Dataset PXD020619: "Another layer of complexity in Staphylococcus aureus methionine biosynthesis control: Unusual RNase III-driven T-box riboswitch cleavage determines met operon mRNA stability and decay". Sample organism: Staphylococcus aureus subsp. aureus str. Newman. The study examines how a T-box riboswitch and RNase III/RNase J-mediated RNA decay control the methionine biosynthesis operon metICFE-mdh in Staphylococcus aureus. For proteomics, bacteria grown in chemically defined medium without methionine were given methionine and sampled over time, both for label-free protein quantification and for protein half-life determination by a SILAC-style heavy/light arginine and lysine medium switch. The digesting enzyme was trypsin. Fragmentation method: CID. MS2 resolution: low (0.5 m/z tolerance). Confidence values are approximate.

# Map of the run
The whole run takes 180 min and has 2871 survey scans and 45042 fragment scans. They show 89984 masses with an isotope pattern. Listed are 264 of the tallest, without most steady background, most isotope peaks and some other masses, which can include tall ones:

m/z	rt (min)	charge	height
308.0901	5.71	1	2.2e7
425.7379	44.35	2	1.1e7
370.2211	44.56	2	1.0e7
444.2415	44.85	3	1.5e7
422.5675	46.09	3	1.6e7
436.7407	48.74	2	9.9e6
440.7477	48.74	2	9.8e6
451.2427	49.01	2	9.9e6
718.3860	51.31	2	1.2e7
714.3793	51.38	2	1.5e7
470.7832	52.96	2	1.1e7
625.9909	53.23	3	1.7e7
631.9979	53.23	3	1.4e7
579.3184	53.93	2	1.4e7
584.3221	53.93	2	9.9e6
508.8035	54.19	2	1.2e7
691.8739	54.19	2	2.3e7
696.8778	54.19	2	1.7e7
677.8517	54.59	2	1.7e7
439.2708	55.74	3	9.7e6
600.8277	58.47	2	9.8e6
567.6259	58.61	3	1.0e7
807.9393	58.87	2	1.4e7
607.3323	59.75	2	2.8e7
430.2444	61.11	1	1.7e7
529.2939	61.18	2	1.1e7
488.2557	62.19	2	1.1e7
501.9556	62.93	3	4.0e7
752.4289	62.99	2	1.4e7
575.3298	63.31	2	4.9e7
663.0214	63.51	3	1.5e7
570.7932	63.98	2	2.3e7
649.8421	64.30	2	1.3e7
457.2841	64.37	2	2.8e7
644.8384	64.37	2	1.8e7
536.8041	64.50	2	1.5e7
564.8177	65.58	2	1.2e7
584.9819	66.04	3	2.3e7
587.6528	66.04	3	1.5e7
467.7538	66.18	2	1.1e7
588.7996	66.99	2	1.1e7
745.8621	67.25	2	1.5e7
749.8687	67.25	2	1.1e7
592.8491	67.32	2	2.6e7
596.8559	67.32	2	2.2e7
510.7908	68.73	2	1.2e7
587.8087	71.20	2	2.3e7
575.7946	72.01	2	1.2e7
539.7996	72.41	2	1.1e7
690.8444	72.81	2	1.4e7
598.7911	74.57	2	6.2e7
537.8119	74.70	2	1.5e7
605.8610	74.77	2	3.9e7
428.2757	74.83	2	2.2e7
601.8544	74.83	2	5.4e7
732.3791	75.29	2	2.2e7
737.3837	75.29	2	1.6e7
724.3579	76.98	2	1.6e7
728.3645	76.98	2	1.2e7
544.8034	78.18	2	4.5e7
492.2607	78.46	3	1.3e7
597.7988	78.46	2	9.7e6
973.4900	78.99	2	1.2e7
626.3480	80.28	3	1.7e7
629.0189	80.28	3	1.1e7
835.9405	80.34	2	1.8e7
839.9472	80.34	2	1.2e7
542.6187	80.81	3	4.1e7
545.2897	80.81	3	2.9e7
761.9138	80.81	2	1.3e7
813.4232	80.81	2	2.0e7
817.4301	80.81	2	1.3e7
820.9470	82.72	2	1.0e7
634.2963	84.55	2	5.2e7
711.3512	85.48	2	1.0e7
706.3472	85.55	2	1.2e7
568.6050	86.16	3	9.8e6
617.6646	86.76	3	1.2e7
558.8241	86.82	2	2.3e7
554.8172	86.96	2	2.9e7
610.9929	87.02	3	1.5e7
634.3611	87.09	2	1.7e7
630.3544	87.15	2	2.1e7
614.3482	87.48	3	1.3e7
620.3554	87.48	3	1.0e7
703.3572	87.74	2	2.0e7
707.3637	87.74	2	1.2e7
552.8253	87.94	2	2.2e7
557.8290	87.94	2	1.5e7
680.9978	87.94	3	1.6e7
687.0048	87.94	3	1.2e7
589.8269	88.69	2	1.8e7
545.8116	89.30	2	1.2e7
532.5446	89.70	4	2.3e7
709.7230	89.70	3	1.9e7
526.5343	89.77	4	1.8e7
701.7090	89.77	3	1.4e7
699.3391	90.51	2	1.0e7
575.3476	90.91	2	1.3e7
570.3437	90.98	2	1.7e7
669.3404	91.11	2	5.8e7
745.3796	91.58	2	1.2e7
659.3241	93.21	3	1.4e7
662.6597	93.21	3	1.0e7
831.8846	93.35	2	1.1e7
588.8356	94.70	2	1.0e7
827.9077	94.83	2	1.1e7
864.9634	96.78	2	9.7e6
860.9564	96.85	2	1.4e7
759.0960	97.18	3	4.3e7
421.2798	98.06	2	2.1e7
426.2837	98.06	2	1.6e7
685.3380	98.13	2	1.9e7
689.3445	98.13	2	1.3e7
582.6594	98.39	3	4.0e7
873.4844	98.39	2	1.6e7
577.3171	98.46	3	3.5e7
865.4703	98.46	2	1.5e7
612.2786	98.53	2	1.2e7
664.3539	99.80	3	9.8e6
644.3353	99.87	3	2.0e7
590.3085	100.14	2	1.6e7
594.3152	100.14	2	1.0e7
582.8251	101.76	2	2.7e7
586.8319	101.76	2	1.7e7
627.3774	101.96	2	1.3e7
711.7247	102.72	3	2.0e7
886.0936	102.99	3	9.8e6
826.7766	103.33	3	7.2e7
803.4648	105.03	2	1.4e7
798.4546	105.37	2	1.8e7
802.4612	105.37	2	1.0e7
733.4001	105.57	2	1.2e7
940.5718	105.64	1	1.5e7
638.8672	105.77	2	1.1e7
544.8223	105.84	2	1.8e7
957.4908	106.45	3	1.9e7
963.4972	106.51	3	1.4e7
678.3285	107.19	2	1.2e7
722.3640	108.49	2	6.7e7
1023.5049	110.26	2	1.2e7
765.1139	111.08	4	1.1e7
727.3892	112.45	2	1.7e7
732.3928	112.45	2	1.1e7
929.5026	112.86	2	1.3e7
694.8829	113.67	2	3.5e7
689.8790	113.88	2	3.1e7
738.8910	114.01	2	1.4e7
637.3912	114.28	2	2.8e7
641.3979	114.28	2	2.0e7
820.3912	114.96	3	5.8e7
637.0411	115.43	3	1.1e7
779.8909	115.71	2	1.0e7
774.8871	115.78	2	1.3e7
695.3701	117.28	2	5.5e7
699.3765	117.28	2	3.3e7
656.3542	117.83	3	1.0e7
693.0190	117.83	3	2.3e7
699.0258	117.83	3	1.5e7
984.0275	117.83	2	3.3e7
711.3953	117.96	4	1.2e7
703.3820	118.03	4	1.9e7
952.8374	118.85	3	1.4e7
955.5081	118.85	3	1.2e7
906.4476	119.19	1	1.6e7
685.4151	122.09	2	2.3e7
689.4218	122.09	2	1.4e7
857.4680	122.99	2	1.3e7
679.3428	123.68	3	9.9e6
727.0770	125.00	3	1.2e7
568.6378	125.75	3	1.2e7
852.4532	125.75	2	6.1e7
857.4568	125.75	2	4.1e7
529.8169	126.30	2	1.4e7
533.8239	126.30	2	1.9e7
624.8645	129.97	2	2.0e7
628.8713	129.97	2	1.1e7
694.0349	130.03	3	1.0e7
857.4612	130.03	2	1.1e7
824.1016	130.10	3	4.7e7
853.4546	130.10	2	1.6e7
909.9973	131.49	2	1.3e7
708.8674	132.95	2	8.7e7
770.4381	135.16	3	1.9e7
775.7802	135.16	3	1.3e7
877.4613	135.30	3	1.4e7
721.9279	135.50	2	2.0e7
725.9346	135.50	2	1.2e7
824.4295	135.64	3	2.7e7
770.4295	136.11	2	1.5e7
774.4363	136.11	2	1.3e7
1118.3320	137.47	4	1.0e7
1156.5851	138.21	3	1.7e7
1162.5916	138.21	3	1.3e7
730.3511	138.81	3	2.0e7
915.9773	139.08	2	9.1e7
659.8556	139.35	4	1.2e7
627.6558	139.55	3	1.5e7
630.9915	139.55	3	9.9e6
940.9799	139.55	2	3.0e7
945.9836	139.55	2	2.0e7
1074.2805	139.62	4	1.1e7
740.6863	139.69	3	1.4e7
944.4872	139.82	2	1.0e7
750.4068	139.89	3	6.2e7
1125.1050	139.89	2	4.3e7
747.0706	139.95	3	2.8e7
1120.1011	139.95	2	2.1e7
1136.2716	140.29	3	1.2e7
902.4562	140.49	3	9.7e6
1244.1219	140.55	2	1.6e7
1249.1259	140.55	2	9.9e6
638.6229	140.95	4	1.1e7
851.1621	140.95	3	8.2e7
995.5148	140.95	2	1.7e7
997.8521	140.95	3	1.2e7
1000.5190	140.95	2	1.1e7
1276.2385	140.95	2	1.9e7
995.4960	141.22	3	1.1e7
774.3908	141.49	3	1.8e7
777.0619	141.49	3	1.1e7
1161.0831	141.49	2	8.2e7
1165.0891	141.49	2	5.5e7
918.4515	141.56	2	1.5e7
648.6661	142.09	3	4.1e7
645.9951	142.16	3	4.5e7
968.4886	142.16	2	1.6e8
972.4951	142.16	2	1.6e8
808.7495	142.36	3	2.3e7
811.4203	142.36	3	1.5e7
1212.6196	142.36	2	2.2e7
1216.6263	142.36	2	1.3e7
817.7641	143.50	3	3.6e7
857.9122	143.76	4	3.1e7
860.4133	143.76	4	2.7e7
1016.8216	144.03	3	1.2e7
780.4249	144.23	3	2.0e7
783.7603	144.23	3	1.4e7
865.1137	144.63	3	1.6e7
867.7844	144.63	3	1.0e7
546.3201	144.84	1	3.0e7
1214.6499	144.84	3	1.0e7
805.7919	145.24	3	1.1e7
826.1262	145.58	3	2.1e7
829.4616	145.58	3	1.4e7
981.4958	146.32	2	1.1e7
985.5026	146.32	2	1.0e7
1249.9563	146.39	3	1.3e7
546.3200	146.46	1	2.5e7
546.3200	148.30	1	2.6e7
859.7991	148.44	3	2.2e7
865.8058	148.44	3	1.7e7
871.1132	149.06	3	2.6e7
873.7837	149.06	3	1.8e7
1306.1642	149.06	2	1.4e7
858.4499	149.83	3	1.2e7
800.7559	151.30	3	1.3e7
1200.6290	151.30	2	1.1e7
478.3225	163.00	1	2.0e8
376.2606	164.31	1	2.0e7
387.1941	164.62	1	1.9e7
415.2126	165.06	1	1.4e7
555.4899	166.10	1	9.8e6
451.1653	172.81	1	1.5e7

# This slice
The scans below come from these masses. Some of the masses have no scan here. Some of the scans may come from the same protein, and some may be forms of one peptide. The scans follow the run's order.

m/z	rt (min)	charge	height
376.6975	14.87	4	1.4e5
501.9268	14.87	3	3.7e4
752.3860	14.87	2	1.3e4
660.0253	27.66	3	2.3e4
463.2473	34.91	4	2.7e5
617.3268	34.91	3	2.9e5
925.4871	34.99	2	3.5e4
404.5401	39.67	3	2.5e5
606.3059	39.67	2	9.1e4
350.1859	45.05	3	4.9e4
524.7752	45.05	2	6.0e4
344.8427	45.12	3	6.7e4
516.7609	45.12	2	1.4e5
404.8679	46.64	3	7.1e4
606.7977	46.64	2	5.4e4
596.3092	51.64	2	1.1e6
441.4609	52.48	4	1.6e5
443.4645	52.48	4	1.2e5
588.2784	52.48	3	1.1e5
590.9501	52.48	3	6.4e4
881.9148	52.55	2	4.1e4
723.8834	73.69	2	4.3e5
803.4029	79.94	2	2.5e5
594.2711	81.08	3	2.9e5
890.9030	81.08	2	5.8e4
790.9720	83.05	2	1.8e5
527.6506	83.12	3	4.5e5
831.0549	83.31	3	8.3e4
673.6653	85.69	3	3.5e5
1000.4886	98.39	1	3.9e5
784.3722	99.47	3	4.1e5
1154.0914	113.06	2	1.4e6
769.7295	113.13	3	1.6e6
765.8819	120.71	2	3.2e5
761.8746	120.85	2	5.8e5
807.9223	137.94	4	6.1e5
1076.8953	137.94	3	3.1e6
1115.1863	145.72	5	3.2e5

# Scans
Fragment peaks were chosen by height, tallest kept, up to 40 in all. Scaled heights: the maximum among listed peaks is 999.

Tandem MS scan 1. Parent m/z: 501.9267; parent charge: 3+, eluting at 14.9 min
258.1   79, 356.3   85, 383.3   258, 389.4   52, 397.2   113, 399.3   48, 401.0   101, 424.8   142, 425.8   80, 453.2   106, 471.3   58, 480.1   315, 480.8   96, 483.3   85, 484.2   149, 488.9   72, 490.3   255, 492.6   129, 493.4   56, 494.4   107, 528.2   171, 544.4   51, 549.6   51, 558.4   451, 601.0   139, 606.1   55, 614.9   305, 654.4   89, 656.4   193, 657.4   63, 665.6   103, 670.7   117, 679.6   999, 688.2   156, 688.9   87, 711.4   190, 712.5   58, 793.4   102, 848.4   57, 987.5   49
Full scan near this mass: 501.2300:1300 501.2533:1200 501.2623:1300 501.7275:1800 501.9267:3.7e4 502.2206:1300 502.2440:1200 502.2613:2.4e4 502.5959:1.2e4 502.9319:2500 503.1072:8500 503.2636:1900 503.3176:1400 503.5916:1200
Best match: LREEQHGHQIEK (99%)
Fragment annotation: {"b11++": 679.6, "b9++": 558.4, "b10++": 614.9, "b5": 656.4, "y6": 711.4, "b4": 528.2, "y7++": 424.8, "b6++": 397.2, "b8++": 494.4, "b6": 793.4, "y5": 654.4, "y6++": 356.3, "y2-H2O": 258.1, "y8++": 488.9, "b5 13C": 657.4, "y6 13C": 712.5, "y7": 848.4, "y3": 389.4, "y9-H2O++": 544.4, "b8": 987.5, "b3": 399.3}

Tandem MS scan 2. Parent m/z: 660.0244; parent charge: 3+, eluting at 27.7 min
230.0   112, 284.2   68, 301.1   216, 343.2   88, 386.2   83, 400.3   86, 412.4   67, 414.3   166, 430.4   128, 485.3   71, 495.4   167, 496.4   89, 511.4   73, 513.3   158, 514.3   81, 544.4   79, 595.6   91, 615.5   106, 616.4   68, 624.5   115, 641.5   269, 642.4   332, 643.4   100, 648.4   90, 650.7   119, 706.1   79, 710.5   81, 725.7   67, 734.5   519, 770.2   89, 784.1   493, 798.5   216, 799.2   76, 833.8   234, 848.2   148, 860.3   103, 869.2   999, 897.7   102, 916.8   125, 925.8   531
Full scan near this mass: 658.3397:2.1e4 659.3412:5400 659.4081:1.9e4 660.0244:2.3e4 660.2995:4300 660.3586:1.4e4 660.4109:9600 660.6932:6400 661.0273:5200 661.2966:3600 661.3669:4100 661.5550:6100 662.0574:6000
Best match: KIAVVGYGSQGHAHAQNLK (99%)
Fragment annotation: {"y17++": 869.2, "y18++": 925.8, "y14++": 734.5, "y15++": 784.1, "y16++": 833.8, "b18++ or y18-H2O++": 916.8, "y12++": 624.5, "y12-H2O++": 615.5, "y6": 710.5, "y13++": 706.1, "b5": 511.4, "y4-NH3": 485.3, "b4": 412.4}

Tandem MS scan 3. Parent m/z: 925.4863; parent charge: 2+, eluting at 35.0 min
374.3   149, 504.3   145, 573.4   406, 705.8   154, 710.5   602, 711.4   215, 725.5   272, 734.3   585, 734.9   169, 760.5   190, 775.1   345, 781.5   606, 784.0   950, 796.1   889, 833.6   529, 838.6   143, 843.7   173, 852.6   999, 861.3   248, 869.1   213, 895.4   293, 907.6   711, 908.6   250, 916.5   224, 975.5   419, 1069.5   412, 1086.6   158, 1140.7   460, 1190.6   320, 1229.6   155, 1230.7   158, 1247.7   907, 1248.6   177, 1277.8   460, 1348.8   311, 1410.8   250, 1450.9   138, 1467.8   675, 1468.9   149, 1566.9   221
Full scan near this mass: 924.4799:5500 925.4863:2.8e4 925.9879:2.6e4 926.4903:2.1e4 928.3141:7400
Relative to scan 2, this peptide measures about 128.09 Da lighter. The peaks in common include scan 2's y6, y13++, y14++, y15++, y16++ and y17++.
Best match: IAVVGYGSQGHAHAQNLK (99%)
Fragment annotation: {"b17++": 852.6, "y15++": 784.0, "y12": 1247.7, "b16++": 796.1, "y14": 1467.8, "y7": 781.5, "y6": 710.5, "y14++": 734.3, "y16++": 833.6, "b12": 1140.7, "b13": 1277.8, "y9": 975.5, "b11": 1069.5, "y5": 573.4, "y11": 1190.6, "b14": 1348.8, "y14-H2O++": 725.5, "y13": 1410.8, "precursor-H2O++": 916.5, "y15": 1566.9, "y6 13C": 711.4, "y17++": 869.1, "y12 13C": 1248.6, "b17-H2O++": 843.7, "y10-NH3": 1086.6, "y12-NH3": 1230.7, "y12-H2O": 1229.6, "y13++": 705.8, "y14 13C": 1468.9, "y3": 374.3, "y14-NH3": 1450.9}

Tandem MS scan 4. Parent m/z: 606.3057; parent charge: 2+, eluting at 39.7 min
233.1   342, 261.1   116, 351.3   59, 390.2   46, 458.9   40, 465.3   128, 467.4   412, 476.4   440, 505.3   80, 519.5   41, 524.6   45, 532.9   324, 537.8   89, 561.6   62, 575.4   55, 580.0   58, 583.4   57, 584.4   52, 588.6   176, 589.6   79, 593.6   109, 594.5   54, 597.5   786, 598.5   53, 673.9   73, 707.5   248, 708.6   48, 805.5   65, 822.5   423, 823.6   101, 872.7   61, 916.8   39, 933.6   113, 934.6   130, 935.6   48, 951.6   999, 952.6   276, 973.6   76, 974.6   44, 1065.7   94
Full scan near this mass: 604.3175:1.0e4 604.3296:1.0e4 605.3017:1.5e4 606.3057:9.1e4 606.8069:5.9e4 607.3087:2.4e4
Best match: FIEDNKNGFK (99%)
Fragment annotation: {"y8": 951.6, "precursor-H2O++": 597.5, "y8++": 476.4, "y7": 822.5, "y8-H2O++": 467.4, "a2": 233.1, "y9++": 532.9, "y8 13C": 952.6, "y6": 707.5, "y8-NH3": 934.6, "y4": 465.3, "b2": 261.1, "y8-H2O": 933.6, "y5": 593.6, "y7 13C": 823.6, "b9": 1065.7, "b4": 505.3, "y7-NH3": 805.5, "y3": 351.3, "y5-H2O": 575.4, "y5 13C": 594.5, "y6 13C": 708.6, "y8-NH3 13C": 935.6, "b3": 390.2}

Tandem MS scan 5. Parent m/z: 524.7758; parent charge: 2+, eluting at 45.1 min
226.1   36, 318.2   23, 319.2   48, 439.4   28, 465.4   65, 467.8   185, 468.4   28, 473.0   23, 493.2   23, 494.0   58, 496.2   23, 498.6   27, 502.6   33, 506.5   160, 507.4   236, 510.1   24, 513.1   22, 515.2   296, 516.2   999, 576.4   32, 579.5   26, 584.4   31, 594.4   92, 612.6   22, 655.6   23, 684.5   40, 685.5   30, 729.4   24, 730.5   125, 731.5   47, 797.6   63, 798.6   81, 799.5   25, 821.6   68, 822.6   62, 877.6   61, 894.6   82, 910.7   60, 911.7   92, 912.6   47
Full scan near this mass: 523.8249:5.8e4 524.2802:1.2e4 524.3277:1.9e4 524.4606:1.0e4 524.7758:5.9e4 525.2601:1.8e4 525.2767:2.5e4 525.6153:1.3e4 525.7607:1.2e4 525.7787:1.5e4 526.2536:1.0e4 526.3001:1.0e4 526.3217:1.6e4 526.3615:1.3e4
Best match: NGFK[Label:13C(6)15N(2)]EFYK[Label:13C(6)15N(2)] (99%)
Fragment annotation: {"precursor-H2O++": 516.2, "y7++": 467.8, "y5": 730.5, "y4": 594.4, "b7": 894.6, "y3": 465.4, "b3": 319.2, "b6": 731.5, "y4-H2O": 576.4, "b5": 584.4, "y2": 318.2}

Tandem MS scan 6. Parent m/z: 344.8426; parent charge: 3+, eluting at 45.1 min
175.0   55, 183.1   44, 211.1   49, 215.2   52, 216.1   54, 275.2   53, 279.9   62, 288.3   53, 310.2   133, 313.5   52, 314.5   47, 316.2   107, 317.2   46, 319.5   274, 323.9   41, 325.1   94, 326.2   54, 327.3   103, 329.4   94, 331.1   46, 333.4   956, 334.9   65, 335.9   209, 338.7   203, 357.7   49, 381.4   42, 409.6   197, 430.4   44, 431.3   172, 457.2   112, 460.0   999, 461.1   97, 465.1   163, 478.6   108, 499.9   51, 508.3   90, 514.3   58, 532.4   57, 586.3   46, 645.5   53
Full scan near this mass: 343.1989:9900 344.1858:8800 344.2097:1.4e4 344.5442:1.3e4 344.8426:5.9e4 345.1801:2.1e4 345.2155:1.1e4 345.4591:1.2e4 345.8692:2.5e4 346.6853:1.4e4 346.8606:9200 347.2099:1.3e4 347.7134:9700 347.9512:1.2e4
Best match: NGFKEFYK (99%)
Fragment annotation: {"y7++": 460.0, "y6++": 431.3, "y2": 310.2, "y3": 457.2, "y5++": 357.7, "y4": 586.3}

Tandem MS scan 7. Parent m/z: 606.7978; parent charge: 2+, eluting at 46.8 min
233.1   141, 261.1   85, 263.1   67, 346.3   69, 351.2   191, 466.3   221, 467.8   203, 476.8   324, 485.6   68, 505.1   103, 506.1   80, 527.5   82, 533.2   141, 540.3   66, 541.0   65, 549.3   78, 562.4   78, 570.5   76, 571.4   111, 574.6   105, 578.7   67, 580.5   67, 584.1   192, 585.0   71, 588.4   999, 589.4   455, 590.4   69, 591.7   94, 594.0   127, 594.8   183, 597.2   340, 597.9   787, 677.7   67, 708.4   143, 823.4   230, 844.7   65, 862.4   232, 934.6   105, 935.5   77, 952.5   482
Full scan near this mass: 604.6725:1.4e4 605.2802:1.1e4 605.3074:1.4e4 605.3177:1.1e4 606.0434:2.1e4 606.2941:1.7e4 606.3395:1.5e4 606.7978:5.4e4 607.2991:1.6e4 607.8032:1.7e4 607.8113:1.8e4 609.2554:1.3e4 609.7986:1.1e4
Against scan 4, this peptide measures about 0.98 Da heavier. The peaks in common include scan 4's b2, b4, y3 and y8++.
Best match: FIEDNKN[Deamidated]GFK (99%)
Fragment annotation: {"precursor-H2O++": 597.9, "y8": 952.5, "y8++": 476.8, "b7": 862.4, "y7": 823.4, "y4": 466.3, "y8-H2O++": 467.8, "y3": 351.2, "y6": 708.4, "a2": 233.1, "b4": 505.1, "b2": 261.1}

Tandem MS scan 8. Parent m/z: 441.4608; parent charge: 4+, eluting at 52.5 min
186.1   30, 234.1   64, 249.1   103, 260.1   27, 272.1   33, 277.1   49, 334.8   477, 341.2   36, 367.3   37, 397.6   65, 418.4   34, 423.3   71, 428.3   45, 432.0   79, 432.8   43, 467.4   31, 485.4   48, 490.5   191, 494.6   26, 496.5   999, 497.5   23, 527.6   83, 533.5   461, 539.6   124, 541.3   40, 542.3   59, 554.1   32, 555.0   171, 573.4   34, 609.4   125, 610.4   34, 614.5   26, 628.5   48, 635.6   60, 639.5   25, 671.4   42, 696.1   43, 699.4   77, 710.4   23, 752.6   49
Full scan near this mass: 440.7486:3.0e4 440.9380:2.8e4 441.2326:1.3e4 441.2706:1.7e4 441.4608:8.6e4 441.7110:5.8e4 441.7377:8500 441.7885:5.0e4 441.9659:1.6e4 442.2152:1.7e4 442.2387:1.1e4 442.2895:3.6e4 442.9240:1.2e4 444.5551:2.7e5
Best match: FEGC[Carbamidomethyl]YHGHSDSLLIK (99%)
Fragment annotation: {"y13+++": 496.5, "y14-H2O+++ or b14-H2O+++": 533.5, "y14+++ or b14+++": 539.6, "a2": 249.1, "b2": 277.1, "y6-NH3": 671.4, "y5": 573.4, "y2": 260.1}

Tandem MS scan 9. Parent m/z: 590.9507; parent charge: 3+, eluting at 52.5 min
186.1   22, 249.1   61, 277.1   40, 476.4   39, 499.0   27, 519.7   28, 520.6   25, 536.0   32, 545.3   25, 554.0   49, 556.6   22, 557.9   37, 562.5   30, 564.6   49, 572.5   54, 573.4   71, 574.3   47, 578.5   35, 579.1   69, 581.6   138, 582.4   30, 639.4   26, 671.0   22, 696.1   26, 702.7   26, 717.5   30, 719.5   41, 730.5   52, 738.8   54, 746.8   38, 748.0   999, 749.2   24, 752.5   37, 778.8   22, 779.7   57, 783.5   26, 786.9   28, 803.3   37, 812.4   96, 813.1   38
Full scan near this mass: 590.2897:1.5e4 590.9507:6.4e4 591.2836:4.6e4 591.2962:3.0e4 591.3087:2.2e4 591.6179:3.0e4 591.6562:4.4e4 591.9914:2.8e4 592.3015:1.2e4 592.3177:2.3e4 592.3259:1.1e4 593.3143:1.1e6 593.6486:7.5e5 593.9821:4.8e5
Best match: FEGC[Carbamidomethyl]YHGHSDSLLIK[Label:13C(6)15N(2)] (99%)
Fragment annotation: {"y13++": 748.0, "y5": 581.6, "y14++": 812.4, "a2": 249.1, "y12++": 719.5, "b2": 277.1, "y10++": 557.9, "y5 13C": 582.4, "y7": 783.5}

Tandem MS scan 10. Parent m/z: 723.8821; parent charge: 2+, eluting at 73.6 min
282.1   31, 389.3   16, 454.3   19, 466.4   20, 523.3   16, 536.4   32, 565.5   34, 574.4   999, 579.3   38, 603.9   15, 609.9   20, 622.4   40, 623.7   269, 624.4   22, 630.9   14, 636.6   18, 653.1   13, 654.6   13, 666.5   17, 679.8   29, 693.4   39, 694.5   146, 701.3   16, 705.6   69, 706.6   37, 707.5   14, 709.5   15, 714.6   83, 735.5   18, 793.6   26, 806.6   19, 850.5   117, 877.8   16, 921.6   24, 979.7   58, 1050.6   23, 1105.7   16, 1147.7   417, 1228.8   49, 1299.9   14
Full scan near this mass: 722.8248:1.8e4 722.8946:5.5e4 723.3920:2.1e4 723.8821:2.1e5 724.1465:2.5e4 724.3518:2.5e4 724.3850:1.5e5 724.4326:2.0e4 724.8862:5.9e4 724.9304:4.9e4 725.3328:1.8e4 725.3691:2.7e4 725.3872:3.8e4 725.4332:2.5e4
Best match: ISVPAEGVASFNQK (99%)
Fragment annotation: {"y11++": 574.4, "y11": 1147.7, "y12++": 623.7, "y6": 694.5, "y8": 850.5, "precursor-H2O++": 714.6, "y9": 979.7, "y12-H2O": 1228.8, "y11-H2O++": 565.5, "y4": 536.4, "y7": 793.6, "y10": 1050.6, "b9-H2O": 806.6, "y3": 389.3}

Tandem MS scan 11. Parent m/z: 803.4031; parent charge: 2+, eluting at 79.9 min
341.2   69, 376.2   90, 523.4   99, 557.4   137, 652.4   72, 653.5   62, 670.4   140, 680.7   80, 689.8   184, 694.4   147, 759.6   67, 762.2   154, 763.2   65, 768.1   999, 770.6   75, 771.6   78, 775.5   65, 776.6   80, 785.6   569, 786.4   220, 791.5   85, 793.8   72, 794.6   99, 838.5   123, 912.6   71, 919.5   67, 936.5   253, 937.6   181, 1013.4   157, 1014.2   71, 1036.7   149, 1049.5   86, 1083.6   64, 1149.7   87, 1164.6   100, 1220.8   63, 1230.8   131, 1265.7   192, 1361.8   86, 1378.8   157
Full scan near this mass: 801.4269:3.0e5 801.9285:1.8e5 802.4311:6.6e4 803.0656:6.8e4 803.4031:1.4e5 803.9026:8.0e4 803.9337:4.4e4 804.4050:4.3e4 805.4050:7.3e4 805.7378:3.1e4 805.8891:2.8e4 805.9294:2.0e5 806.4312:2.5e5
Best match: [Carbamidomethyl]-AVLTDIQNGNFSNR (70%); else other (30%)
Fragment annotation: {"y8": 936.5, "y11": 1265.7, "y12++": 689.8, "y8 13C": 937.6, "y12": 1378.8, "y6": 694.4, "b6": 670.4, "b5": 557.4, "b11": 1230.8, "y10": 1164.6, "y4": 523.4, "precursor-H2O++": 794.6, "y3": 376.2, "y12-NH3": 1361.8, "y9": 1049.5, "y7-NH3": 791.5, "a7": 770.6, "b6-H2O": 652.4, "b8": 912.6, "b3": 341.2, "y8-NH3": 919.5, "b10": 1083.6}

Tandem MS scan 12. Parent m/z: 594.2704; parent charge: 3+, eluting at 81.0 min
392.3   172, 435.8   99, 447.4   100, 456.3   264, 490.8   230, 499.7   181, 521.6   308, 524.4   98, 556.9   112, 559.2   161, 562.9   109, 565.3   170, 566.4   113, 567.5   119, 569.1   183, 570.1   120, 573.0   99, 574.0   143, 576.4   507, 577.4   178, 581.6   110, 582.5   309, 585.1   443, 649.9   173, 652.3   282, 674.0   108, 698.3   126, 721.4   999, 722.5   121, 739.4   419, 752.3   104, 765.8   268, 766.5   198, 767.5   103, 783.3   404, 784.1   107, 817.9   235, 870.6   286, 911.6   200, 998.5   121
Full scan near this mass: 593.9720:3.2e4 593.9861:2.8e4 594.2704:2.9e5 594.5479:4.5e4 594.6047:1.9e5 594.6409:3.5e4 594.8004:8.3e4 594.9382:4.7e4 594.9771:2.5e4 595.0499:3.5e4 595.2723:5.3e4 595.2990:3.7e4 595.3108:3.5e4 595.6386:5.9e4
Best match: GHSLGEAMQMSQEFTK (99%)
Fragment annotation: {"y6-H2O": 721.4, "y6": 739.4, "b8": 783.3, "b10++": 521.6, "y7": 870.6, "b7 or y5": 652.3, "b9++": 456.3, "b15++": 817.9, "b9": 911.6, "y8++": 499.7, "b8++": 392.3, "y9++ or b11++": 565.3, "y8": 998.5, "y6-H2O 13C": 722.5, "b9-H2O++": 447.4, "y7++": 435.8, "y4": 524.4}

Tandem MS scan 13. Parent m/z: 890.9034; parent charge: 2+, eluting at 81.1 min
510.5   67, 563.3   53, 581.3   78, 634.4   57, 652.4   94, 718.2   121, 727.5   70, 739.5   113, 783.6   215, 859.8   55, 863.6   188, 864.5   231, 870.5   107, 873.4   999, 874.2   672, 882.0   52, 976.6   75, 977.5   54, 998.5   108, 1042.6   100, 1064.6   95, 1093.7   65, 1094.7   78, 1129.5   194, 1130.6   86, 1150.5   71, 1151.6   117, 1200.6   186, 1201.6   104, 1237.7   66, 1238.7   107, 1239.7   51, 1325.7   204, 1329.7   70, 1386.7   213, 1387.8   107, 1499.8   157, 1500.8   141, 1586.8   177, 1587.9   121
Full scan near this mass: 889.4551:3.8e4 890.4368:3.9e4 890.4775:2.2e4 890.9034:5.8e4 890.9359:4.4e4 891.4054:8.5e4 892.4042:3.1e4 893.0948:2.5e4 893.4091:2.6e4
The same neutral mass as scan 12, in a different charge state and at about the same time. Shared peaks include scan 12's y6, y7 and y8.
Best match: GHSLGEAMQMSQEFTK (99%)
Fragment annotation: {"y12 or b13": 1386.7, "b11 or y9": 1129.5, "y10": 1200.6, "y14": 1586.8, "y13": 1499.8, "y13 13C": 1500.8, "y14 13C": 1587.9, "y6": 739.5, "y8": 998.5, "y7": 870.5, "y10 13C": 1201.6, "b10": 1042.6, "b7 or y5": 652.4, "b6": 581.3, "y11": 1329.7, "b6-H2O": 563.3, "precursor-H2O++": 882.0}

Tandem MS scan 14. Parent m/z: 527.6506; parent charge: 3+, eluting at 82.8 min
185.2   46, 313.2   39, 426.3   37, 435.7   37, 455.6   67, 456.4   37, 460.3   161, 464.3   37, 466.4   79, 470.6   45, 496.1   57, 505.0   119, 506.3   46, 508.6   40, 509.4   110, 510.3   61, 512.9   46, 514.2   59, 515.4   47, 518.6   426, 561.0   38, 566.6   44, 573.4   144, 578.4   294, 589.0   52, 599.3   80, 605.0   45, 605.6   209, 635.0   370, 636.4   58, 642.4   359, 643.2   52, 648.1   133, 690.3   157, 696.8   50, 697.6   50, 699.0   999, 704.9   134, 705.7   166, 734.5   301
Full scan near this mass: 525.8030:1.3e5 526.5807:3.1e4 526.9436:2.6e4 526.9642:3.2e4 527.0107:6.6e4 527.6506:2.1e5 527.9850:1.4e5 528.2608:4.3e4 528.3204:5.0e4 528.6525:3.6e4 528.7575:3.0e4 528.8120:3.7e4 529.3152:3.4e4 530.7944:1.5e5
Best match: LAQLVIDRVPSIEK (90%)
Fragment annotation: {"y12++": 699.0, "y11++": 635.0, "y13++": 734.5, "y10++": 578.4, "y12-H2O++ or y12-NH3++": 690.3, "y5": 573.4, "b9++": 505.0, "b2": 185.2, "b3": 313.2, "b4": 426.3}

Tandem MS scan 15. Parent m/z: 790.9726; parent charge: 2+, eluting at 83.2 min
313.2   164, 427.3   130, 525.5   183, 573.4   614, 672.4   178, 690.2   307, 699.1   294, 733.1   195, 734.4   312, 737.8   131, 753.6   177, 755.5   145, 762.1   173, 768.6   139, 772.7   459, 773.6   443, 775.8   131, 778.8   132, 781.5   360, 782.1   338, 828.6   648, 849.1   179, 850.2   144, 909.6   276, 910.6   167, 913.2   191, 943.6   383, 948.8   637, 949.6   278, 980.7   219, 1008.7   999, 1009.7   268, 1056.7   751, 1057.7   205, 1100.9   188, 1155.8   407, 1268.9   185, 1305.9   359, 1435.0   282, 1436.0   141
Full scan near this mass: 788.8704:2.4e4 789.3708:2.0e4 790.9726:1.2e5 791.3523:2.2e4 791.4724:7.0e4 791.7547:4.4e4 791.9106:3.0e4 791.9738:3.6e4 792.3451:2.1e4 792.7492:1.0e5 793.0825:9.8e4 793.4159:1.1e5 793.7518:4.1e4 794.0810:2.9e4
The same neutral mass as scan 14, in a different charge state and at about the same time. Recurring here: that scan's b3, y5, y12++ and y13++.
Best match: LAQLVIDRVPSIEK (99%)
Fragment annotation: {"b9": 1008.7, "y9": 1056.7, "y7": 828.6, "y5": 573.4, "y10": 1155.8, "y8": 943.6, "b12": 1305.9, "precursor-H2O++": 782.1, "y13++": 734.4, "y12++": 699.1, "b13": 1435.0, "b8": 909.6, "b9 13C": 1009.7, "a9": 980.7, "y9 13C": 1057.7, "y11": 1268.9, "b5": 525.5, "y6": 672.4, "b7": 753.6, "b8 13C": 910.6, "b3": 313.2, "b13 13C": 1436.0}

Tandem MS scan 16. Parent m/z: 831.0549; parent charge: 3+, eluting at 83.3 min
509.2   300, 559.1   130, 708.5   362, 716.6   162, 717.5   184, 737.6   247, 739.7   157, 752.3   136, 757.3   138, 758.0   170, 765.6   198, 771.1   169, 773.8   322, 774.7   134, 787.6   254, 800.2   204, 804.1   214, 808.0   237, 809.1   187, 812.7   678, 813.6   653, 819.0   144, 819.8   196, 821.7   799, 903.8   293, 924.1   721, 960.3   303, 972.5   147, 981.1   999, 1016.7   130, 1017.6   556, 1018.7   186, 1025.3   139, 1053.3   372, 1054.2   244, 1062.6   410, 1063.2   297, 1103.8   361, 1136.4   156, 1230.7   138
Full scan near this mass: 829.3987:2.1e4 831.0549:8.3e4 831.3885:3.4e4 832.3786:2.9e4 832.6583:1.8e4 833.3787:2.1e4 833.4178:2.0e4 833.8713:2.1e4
Best match: YGFYNGNENTTNVPEHVIEAGR[Label:13C(6)15N(4)] (90%)
Fragment annotation: {"y18++": 981.1, "y17++": 924.1, "y9": 1017.6, "y19++": 1062.6, "y14++": 773.8, "y9++": 509.2, "y9 13C": 1018.7, "y20+++": 758.0, "y20++": 1136.4, "y11": 1230.7, "y10++": 559.1}

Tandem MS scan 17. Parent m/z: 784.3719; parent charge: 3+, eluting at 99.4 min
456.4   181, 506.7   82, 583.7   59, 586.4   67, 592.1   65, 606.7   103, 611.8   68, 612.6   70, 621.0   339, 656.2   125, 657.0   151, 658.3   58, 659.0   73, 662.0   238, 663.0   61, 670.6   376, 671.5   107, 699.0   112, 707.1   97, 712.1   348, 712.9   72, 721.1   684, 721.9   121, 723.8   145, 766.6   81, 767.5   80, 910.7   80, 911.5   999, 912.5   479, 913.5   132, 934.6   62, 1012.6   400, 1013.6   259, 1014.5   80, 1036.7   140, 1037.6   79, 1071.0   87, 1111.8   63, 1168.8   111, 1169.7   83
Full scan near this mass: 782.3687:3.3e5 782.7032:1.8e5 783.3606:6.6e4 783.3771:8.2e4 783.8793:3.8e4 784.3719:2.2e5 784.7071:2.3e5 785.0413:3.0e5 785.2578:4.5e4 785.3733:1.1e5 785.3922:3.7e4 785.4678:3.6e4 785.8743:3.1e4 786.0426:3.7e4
Best match: VGYHC[Carbamidomethyl]AQGYFGVTPDLTC[Carbamidomethyl]LGK[Label:13C(6)15N(2)] (90%)
Fragment annotation: {"y8": 911.5, "b13++": 721.1, "y8 13C": 912.5, "y9": 1012.6, "b12++": 670.6, "b13-H2O++": 712.1, "b11++": 621.0, "y9 13C": 1013.6, "y8++": 456.4, "b9": 1036.7, "y11": 1168.8, "y11 13C": 1169.7, "y9++": 506.7, "b9 13C": 1037.6, "b11-H2O++": 611.8, "y5": 586.4, "y10": 1111.8, "y12++": 658.3}

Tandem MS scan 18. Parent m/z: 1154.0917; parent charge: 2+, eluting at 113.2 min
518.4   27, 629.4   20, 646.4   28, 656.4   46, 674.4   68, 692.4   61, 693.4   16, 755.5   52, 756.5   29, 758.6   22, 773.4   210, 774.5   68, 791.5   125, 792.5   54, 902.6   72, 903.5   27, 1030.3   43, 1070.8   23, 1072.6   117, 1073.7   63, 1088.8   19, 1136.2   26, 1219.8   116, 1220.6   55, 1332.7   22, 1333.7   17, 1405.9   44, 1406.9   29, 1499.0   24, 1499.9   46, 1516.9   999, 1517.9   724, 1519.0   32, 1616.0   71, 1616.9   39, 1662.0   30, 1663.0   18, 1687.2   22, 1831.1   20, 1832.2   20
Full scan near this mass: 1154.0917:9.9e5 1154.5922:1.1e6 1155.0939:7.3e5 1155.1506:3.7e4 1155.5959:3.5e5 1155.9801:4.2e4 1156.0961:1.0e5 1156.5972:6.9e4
Best match: TFVEGSAVPSLFGIQQGASGQAR (99%)
Fragment annotation: {"y15": 1516.9, "y15 13C": 1517.9, "b8-H2O": 773.4, "b8": 791.5, "y11": 1072.6, "y12": 1219.8, "y9": 902.6, "y16": 1616.0, "b7-H2O": 674.4, "y11 13C": 1073.7, "b7": 692.4, "y12 13C": 1220.6, "b8 13C": 792.5, "y15-NH3": 1499.9, "b14": 1405.9, "y21++": 1030.3, "y16 13C": 1616.9, "b16": 1662.0, "b14 13C": 1406.9, "y7": 646.4, "y5": 518.4, "y9 13C": 903.5, "y15-H2O": 1499.0, "b11-H2O": 1070.8, "y13": 1332.7, "y19": 1831.1, "y7-NH3": 629.4, "y19 13C": 1832.2, "b11": 1088.8, "b16 13C": 1663.0, "y13 13C": 1333.7, "b7 13C": 693.4}

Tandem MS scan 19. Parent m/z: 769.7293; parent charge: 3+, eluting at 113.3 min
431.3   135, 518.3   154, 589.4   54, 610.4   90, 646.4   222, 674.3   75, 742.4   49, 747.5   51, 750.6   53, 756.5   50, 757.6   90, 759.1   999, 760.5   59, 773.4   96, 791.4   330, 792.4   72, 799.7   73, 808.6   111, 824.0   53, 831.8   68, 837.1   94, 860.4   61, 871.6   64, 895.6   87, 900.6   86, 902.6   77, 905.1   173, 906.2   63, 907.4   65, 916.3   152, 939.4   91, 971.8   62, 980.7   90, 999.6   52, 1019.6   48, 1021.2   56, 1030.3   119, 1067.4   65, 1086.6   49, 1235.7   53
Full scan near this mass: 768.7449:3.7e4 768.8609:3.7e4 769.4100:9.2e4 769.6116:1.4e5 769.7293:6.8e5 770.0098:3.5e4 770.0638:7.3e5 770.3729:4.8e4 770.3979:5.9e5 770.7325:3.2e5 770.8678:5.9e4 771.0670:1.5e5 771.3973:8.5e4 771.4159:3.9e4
The same neutral mass as scan 18, at another charge and at about the same time. Recurring here: scan 18's b8, y5, y7, y9 and y21++.
Best match: TFVEGSAVPSLFGIQQGASGQAR (99%)
Fragment annotation: {"y15++": 759.1, "b8": 791.4, "y7": 646.4, "y5": 518.3, "y19++": 916.3, "y4": 431.3, "y21++": 1030.3, "y16++": 808.6, "b8-H2O": 773.4, "b19++": 939.4, "y12++": 610.4, "y20++": 980.7, "b18++": 895.6, "y9": 902.6, "b7-H2O": 674.3, "b8 13C": 792.4, "y21-H2O++": 1021.2, "y6": 589.4, "b12": 1235.7, "y8-H2O": 756.5}

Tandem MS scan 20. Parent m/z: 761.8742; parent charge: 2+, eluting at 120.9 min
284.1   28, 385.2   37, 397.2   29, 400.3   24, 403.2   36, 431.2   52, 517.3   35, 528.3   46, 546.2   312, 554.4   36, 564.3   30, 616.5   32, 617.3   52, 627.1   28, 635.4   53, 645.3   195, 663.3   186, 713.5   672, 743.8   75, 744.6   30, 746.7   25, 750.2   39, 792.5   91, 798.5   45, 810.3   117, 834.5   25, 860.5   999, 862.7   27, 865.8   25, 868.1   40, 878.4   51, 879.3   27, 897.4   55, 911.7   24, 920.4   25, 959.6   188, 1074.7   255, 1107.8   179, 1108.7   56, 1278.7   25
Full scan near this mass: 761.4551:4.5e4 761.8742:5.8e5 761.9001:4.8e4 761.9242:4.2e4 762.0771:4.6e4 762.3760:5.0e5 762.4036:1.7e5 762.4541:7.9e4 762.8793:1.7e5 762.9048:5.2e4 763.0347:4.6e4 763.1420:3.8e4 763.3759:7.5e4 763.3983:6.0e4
Best match: EDGFDVFPVAEAVK (99%)
Fragment annotation: {"y8": 860.5, "y7": 713.5, "b5-H2O": 546.2, "y10": 1074.7, "b6-H2O": 645.3, "y9": 959.6, "b6": 663.3, "b7": 810.3, "b7-H2O": 792.5, "a6": 635.4, "b4-H2O": 431.2, "y5": 517.3, "y6": 616.5, "b5": 564.3, "b3-H2O": 284.1, "y12": 1278.7}

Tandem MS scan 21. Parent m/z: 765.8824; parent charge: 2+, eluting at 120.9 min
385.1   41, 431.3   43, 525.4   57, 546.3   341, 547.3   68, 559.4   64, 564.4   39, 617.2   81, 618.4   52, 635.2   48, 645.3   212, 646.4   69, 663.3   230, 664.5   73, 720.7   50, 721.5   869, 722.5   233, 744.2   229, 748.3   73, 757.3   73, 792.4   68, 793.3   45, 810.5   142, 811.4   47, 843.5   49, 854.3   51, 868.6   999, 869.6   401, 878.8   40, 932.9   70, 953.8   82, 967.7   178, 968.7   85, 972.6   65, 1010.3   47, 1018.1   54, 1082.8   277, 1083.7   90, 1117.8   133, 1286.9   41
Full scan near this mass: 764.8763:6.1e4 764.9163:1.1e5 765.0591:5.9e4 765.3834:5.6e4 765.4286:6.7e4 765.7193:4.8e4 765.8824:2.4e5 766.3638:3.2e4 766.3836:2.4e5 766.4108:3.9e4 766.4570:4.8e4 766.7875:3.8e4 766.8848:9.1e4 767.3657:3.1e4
Relative to scan 20, this peptide measures about 8.02 Da heavier. Shared peaks include scan 20's b5, b6 and b7. Moved by the same mass: that scan's y5 to 525.4, y7 to 721.5, y8 to 868.6, y9 to 967.7, y10 to 1082.8.
Best match: EDGFDVFPVAEAVK[Label:13C(6)15N(2)] (90%)
Fragment annotation: {"y8": 868.6, "y7": 721.5, "y8 13C": 869.6, "b5-H2O": 546.3, "y10": 1082.8, "y7 13C": 722.5, "b6": 663.3, "b6-H2O": 645.3, "y9": 967.7, "b7": 810.5, "y10 13C": 1083.7, "y9 13C": 968.7, "b6 13C": 664.5, "b7-H2O": 792.4, "y5": 525.4, "b7 13C": 811.4, "b7-H2O 13C": 793.3, "b4-H2O": 431.3, "y12": 1286.9, "b5": 564.4}

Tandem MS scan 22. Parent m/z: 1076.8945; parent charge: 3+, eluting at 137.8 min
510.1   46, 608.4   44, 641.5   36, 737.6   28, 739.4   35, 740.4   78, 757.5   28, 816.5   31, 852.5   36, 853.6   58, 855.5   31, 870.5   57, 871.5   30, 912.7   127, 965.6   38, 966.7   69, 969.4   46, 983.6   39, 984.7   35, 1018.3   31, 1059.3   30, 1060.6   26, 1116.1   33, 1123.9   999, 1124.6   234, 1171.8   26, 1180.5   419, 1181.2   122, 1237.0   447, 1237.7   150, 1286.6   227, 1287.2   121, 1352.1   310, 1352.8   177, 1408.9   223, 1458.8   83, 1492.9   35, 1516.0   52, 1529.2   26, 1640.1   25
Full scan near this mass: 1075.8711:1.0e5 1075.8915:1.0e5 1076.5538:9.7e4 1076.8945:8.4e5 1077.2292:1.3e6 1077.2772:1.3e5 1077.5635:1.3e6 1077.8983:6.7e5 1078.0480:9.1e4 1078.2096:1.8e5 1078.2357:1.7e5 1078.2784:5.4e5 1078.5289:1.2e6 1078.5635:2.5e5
Best match: QADVIMVLLPDEIQGDVYK[Label:13C(6)15N(2)]NEIEPNLEK[Label:13C(6)15N(2)] (90%)
Fragment annotation: {"y19++": 1123.9, "y21++": 1237.0, "y20++": 1180.5, "y23++": 1352.1, "y22++": 1286.6, "b22-H2O++": 1237.7, "b21-H2O++": 1181.2, "b7-NH3": 740.4, "b8-NH3": 853.6, "b8": 870.5, "y5": 608.4, "b9": 983.6, "b9-H2O": 965.6, "b8-H2O": 852.5, "b7-H2O": 739.4, "b8 13C": 871.5, "b7": 757.5}

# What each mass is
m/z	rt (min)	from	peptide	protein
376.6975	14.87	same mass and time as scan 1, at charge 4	LREEQHGHQIEK	ilvC
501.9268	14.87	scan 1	LREEQHGHQIEK	ilvC
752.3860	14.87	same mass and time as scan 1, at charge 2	LREEQHGHQIEK	ilvC
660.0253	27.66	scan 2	KIAVVGYGSQGHAHAQNLK	ilvC
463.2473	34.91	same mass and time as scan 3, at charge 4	IAVVGYGSQGHAHAQNLK	ilvC
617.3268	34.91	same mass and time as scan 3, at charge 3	IAVVGYGSQGHAHAQNLK	ilvC
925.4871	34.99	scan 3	IAVVGYGSQGHAHAQNLK	ilvC
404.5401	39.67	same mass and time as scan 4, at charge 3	FIEDNKNGFK	ilvC
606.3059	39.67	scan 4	FIEDNKNGFK	ilvC
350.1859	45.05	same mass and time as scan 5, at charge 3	NGFK[Label:13C(6)15N(2)]EFYK[Label:13C(6)15N(2)]	ilvC
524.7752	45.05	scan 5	NGFK[Label:13C(6)15N(2)]EFYK[Label:13C(6)15N(2)]	ilvC
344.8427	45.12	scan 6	NGFKEFYK	ilvC
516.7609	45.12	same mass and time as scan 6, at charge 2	NGFKEFYK	ilvC
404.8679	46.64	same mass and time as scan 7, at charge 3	FIEDNKN[Deamidated]GFK	ilvC
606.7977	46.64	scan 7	FIEDNKN[Deamidated]GFK	ilvC
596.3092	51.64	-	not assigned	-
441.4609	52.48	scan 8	FEGC[Carbamidomethyl]YHGHSDSLLIK	hemL1
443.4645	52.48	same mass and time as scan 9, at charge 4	FEGC[Carbamidomethyl]YHGHSDSLLIK[Label:13C(6)15N(2)]	hemL1
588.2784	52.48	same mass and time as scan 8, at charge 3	FEGC[Carbamidomethyl]YHGHSDSLLIK	hemL1
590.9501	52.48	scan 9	FEGC[Carbamidomethyl]YHGHSDSLLIK[Label:13C(6)15N(2)]	hemL1
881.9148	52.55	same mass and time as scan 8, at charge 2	FEGC[Carbamidomethyl]YHGHSDSLLIK	hemL1
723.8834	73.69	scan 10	ISVPAEGVASFNQK	Isochorismatase family protein (A0A0H3K9A7)
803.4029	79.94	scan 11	[Carbamidomethyl]-AVLTDIQNGNFSNR (uncertain)	ilvC, if the peptide is right
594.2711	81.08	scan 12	GHSLGEAMQMSQEFTK	nifU
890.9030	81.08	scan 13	GHSLGEAMQMSQEFTK	nifU
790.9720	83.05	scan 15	LAQLVIDRVPSIEK	hemL1
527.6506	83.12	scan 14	LAQLVIDRVPSIEK	hemL1
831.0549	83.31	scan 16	YGFYNGNENTTNVPEHVIEAGR[Label:13C(6)15N(4)]	Uncharacterized protein (A0A0H3K9T3)
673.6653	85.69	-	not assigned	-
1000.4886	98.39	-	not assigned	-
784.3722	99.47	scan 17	VGYHC[Carbamidomethyl]AQGYFGVTPDLTC[Carbamidomethyl]LGK[Label:13C(6)15N(2)]	hemL1
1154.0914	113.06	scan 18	TFVEGSAVPSLFGIQQGASGQAR	ilvC
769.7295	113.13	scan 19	TFVEGSAVPSLFGIQQGASGQAR	ilvC
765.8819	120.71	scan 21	EDGFDVFPVAEAVK[Label:13C(6)15N(2)]	ilvC
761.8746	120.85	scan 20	EDGFDVFPVAEAVK	ilvC
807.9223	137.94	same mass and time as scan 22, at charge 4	QADVIMVLLPDEIQGDVYK[Label:13C(6)15N(2)]NEIEPNLEK[Label:13C(6)15N(2)]	ilvC
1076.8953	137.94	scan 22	QADVIMVLLPDEIQGDVYK[Label:13C(6)15N(2)]NEIEPNLEK[Label:13C(6)15N(2)]	ilvC
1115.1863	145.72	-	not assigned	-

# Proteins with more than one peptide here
- Scans 1, 2, 3, 4, 5, 6, 7, 18, 19, 20, 21 and 22: 8 peptides of Ketol-acid reductoisomerase (NADP(+)) (ilvC, A6QIQ2). These scans cover residues 19-37, 58-99, 139-161 and 290-315 of its 334 residues. Scan 11 may belong here too.
- Scans 8, 9, 14, 15 and 17: 3 peptides of Glutamate-1-semialdehyde 2,1-aminomutase 1 (hemL1, P63508). These scans cover residues 97-110, 140-154 and 247-267 of its 428 residues.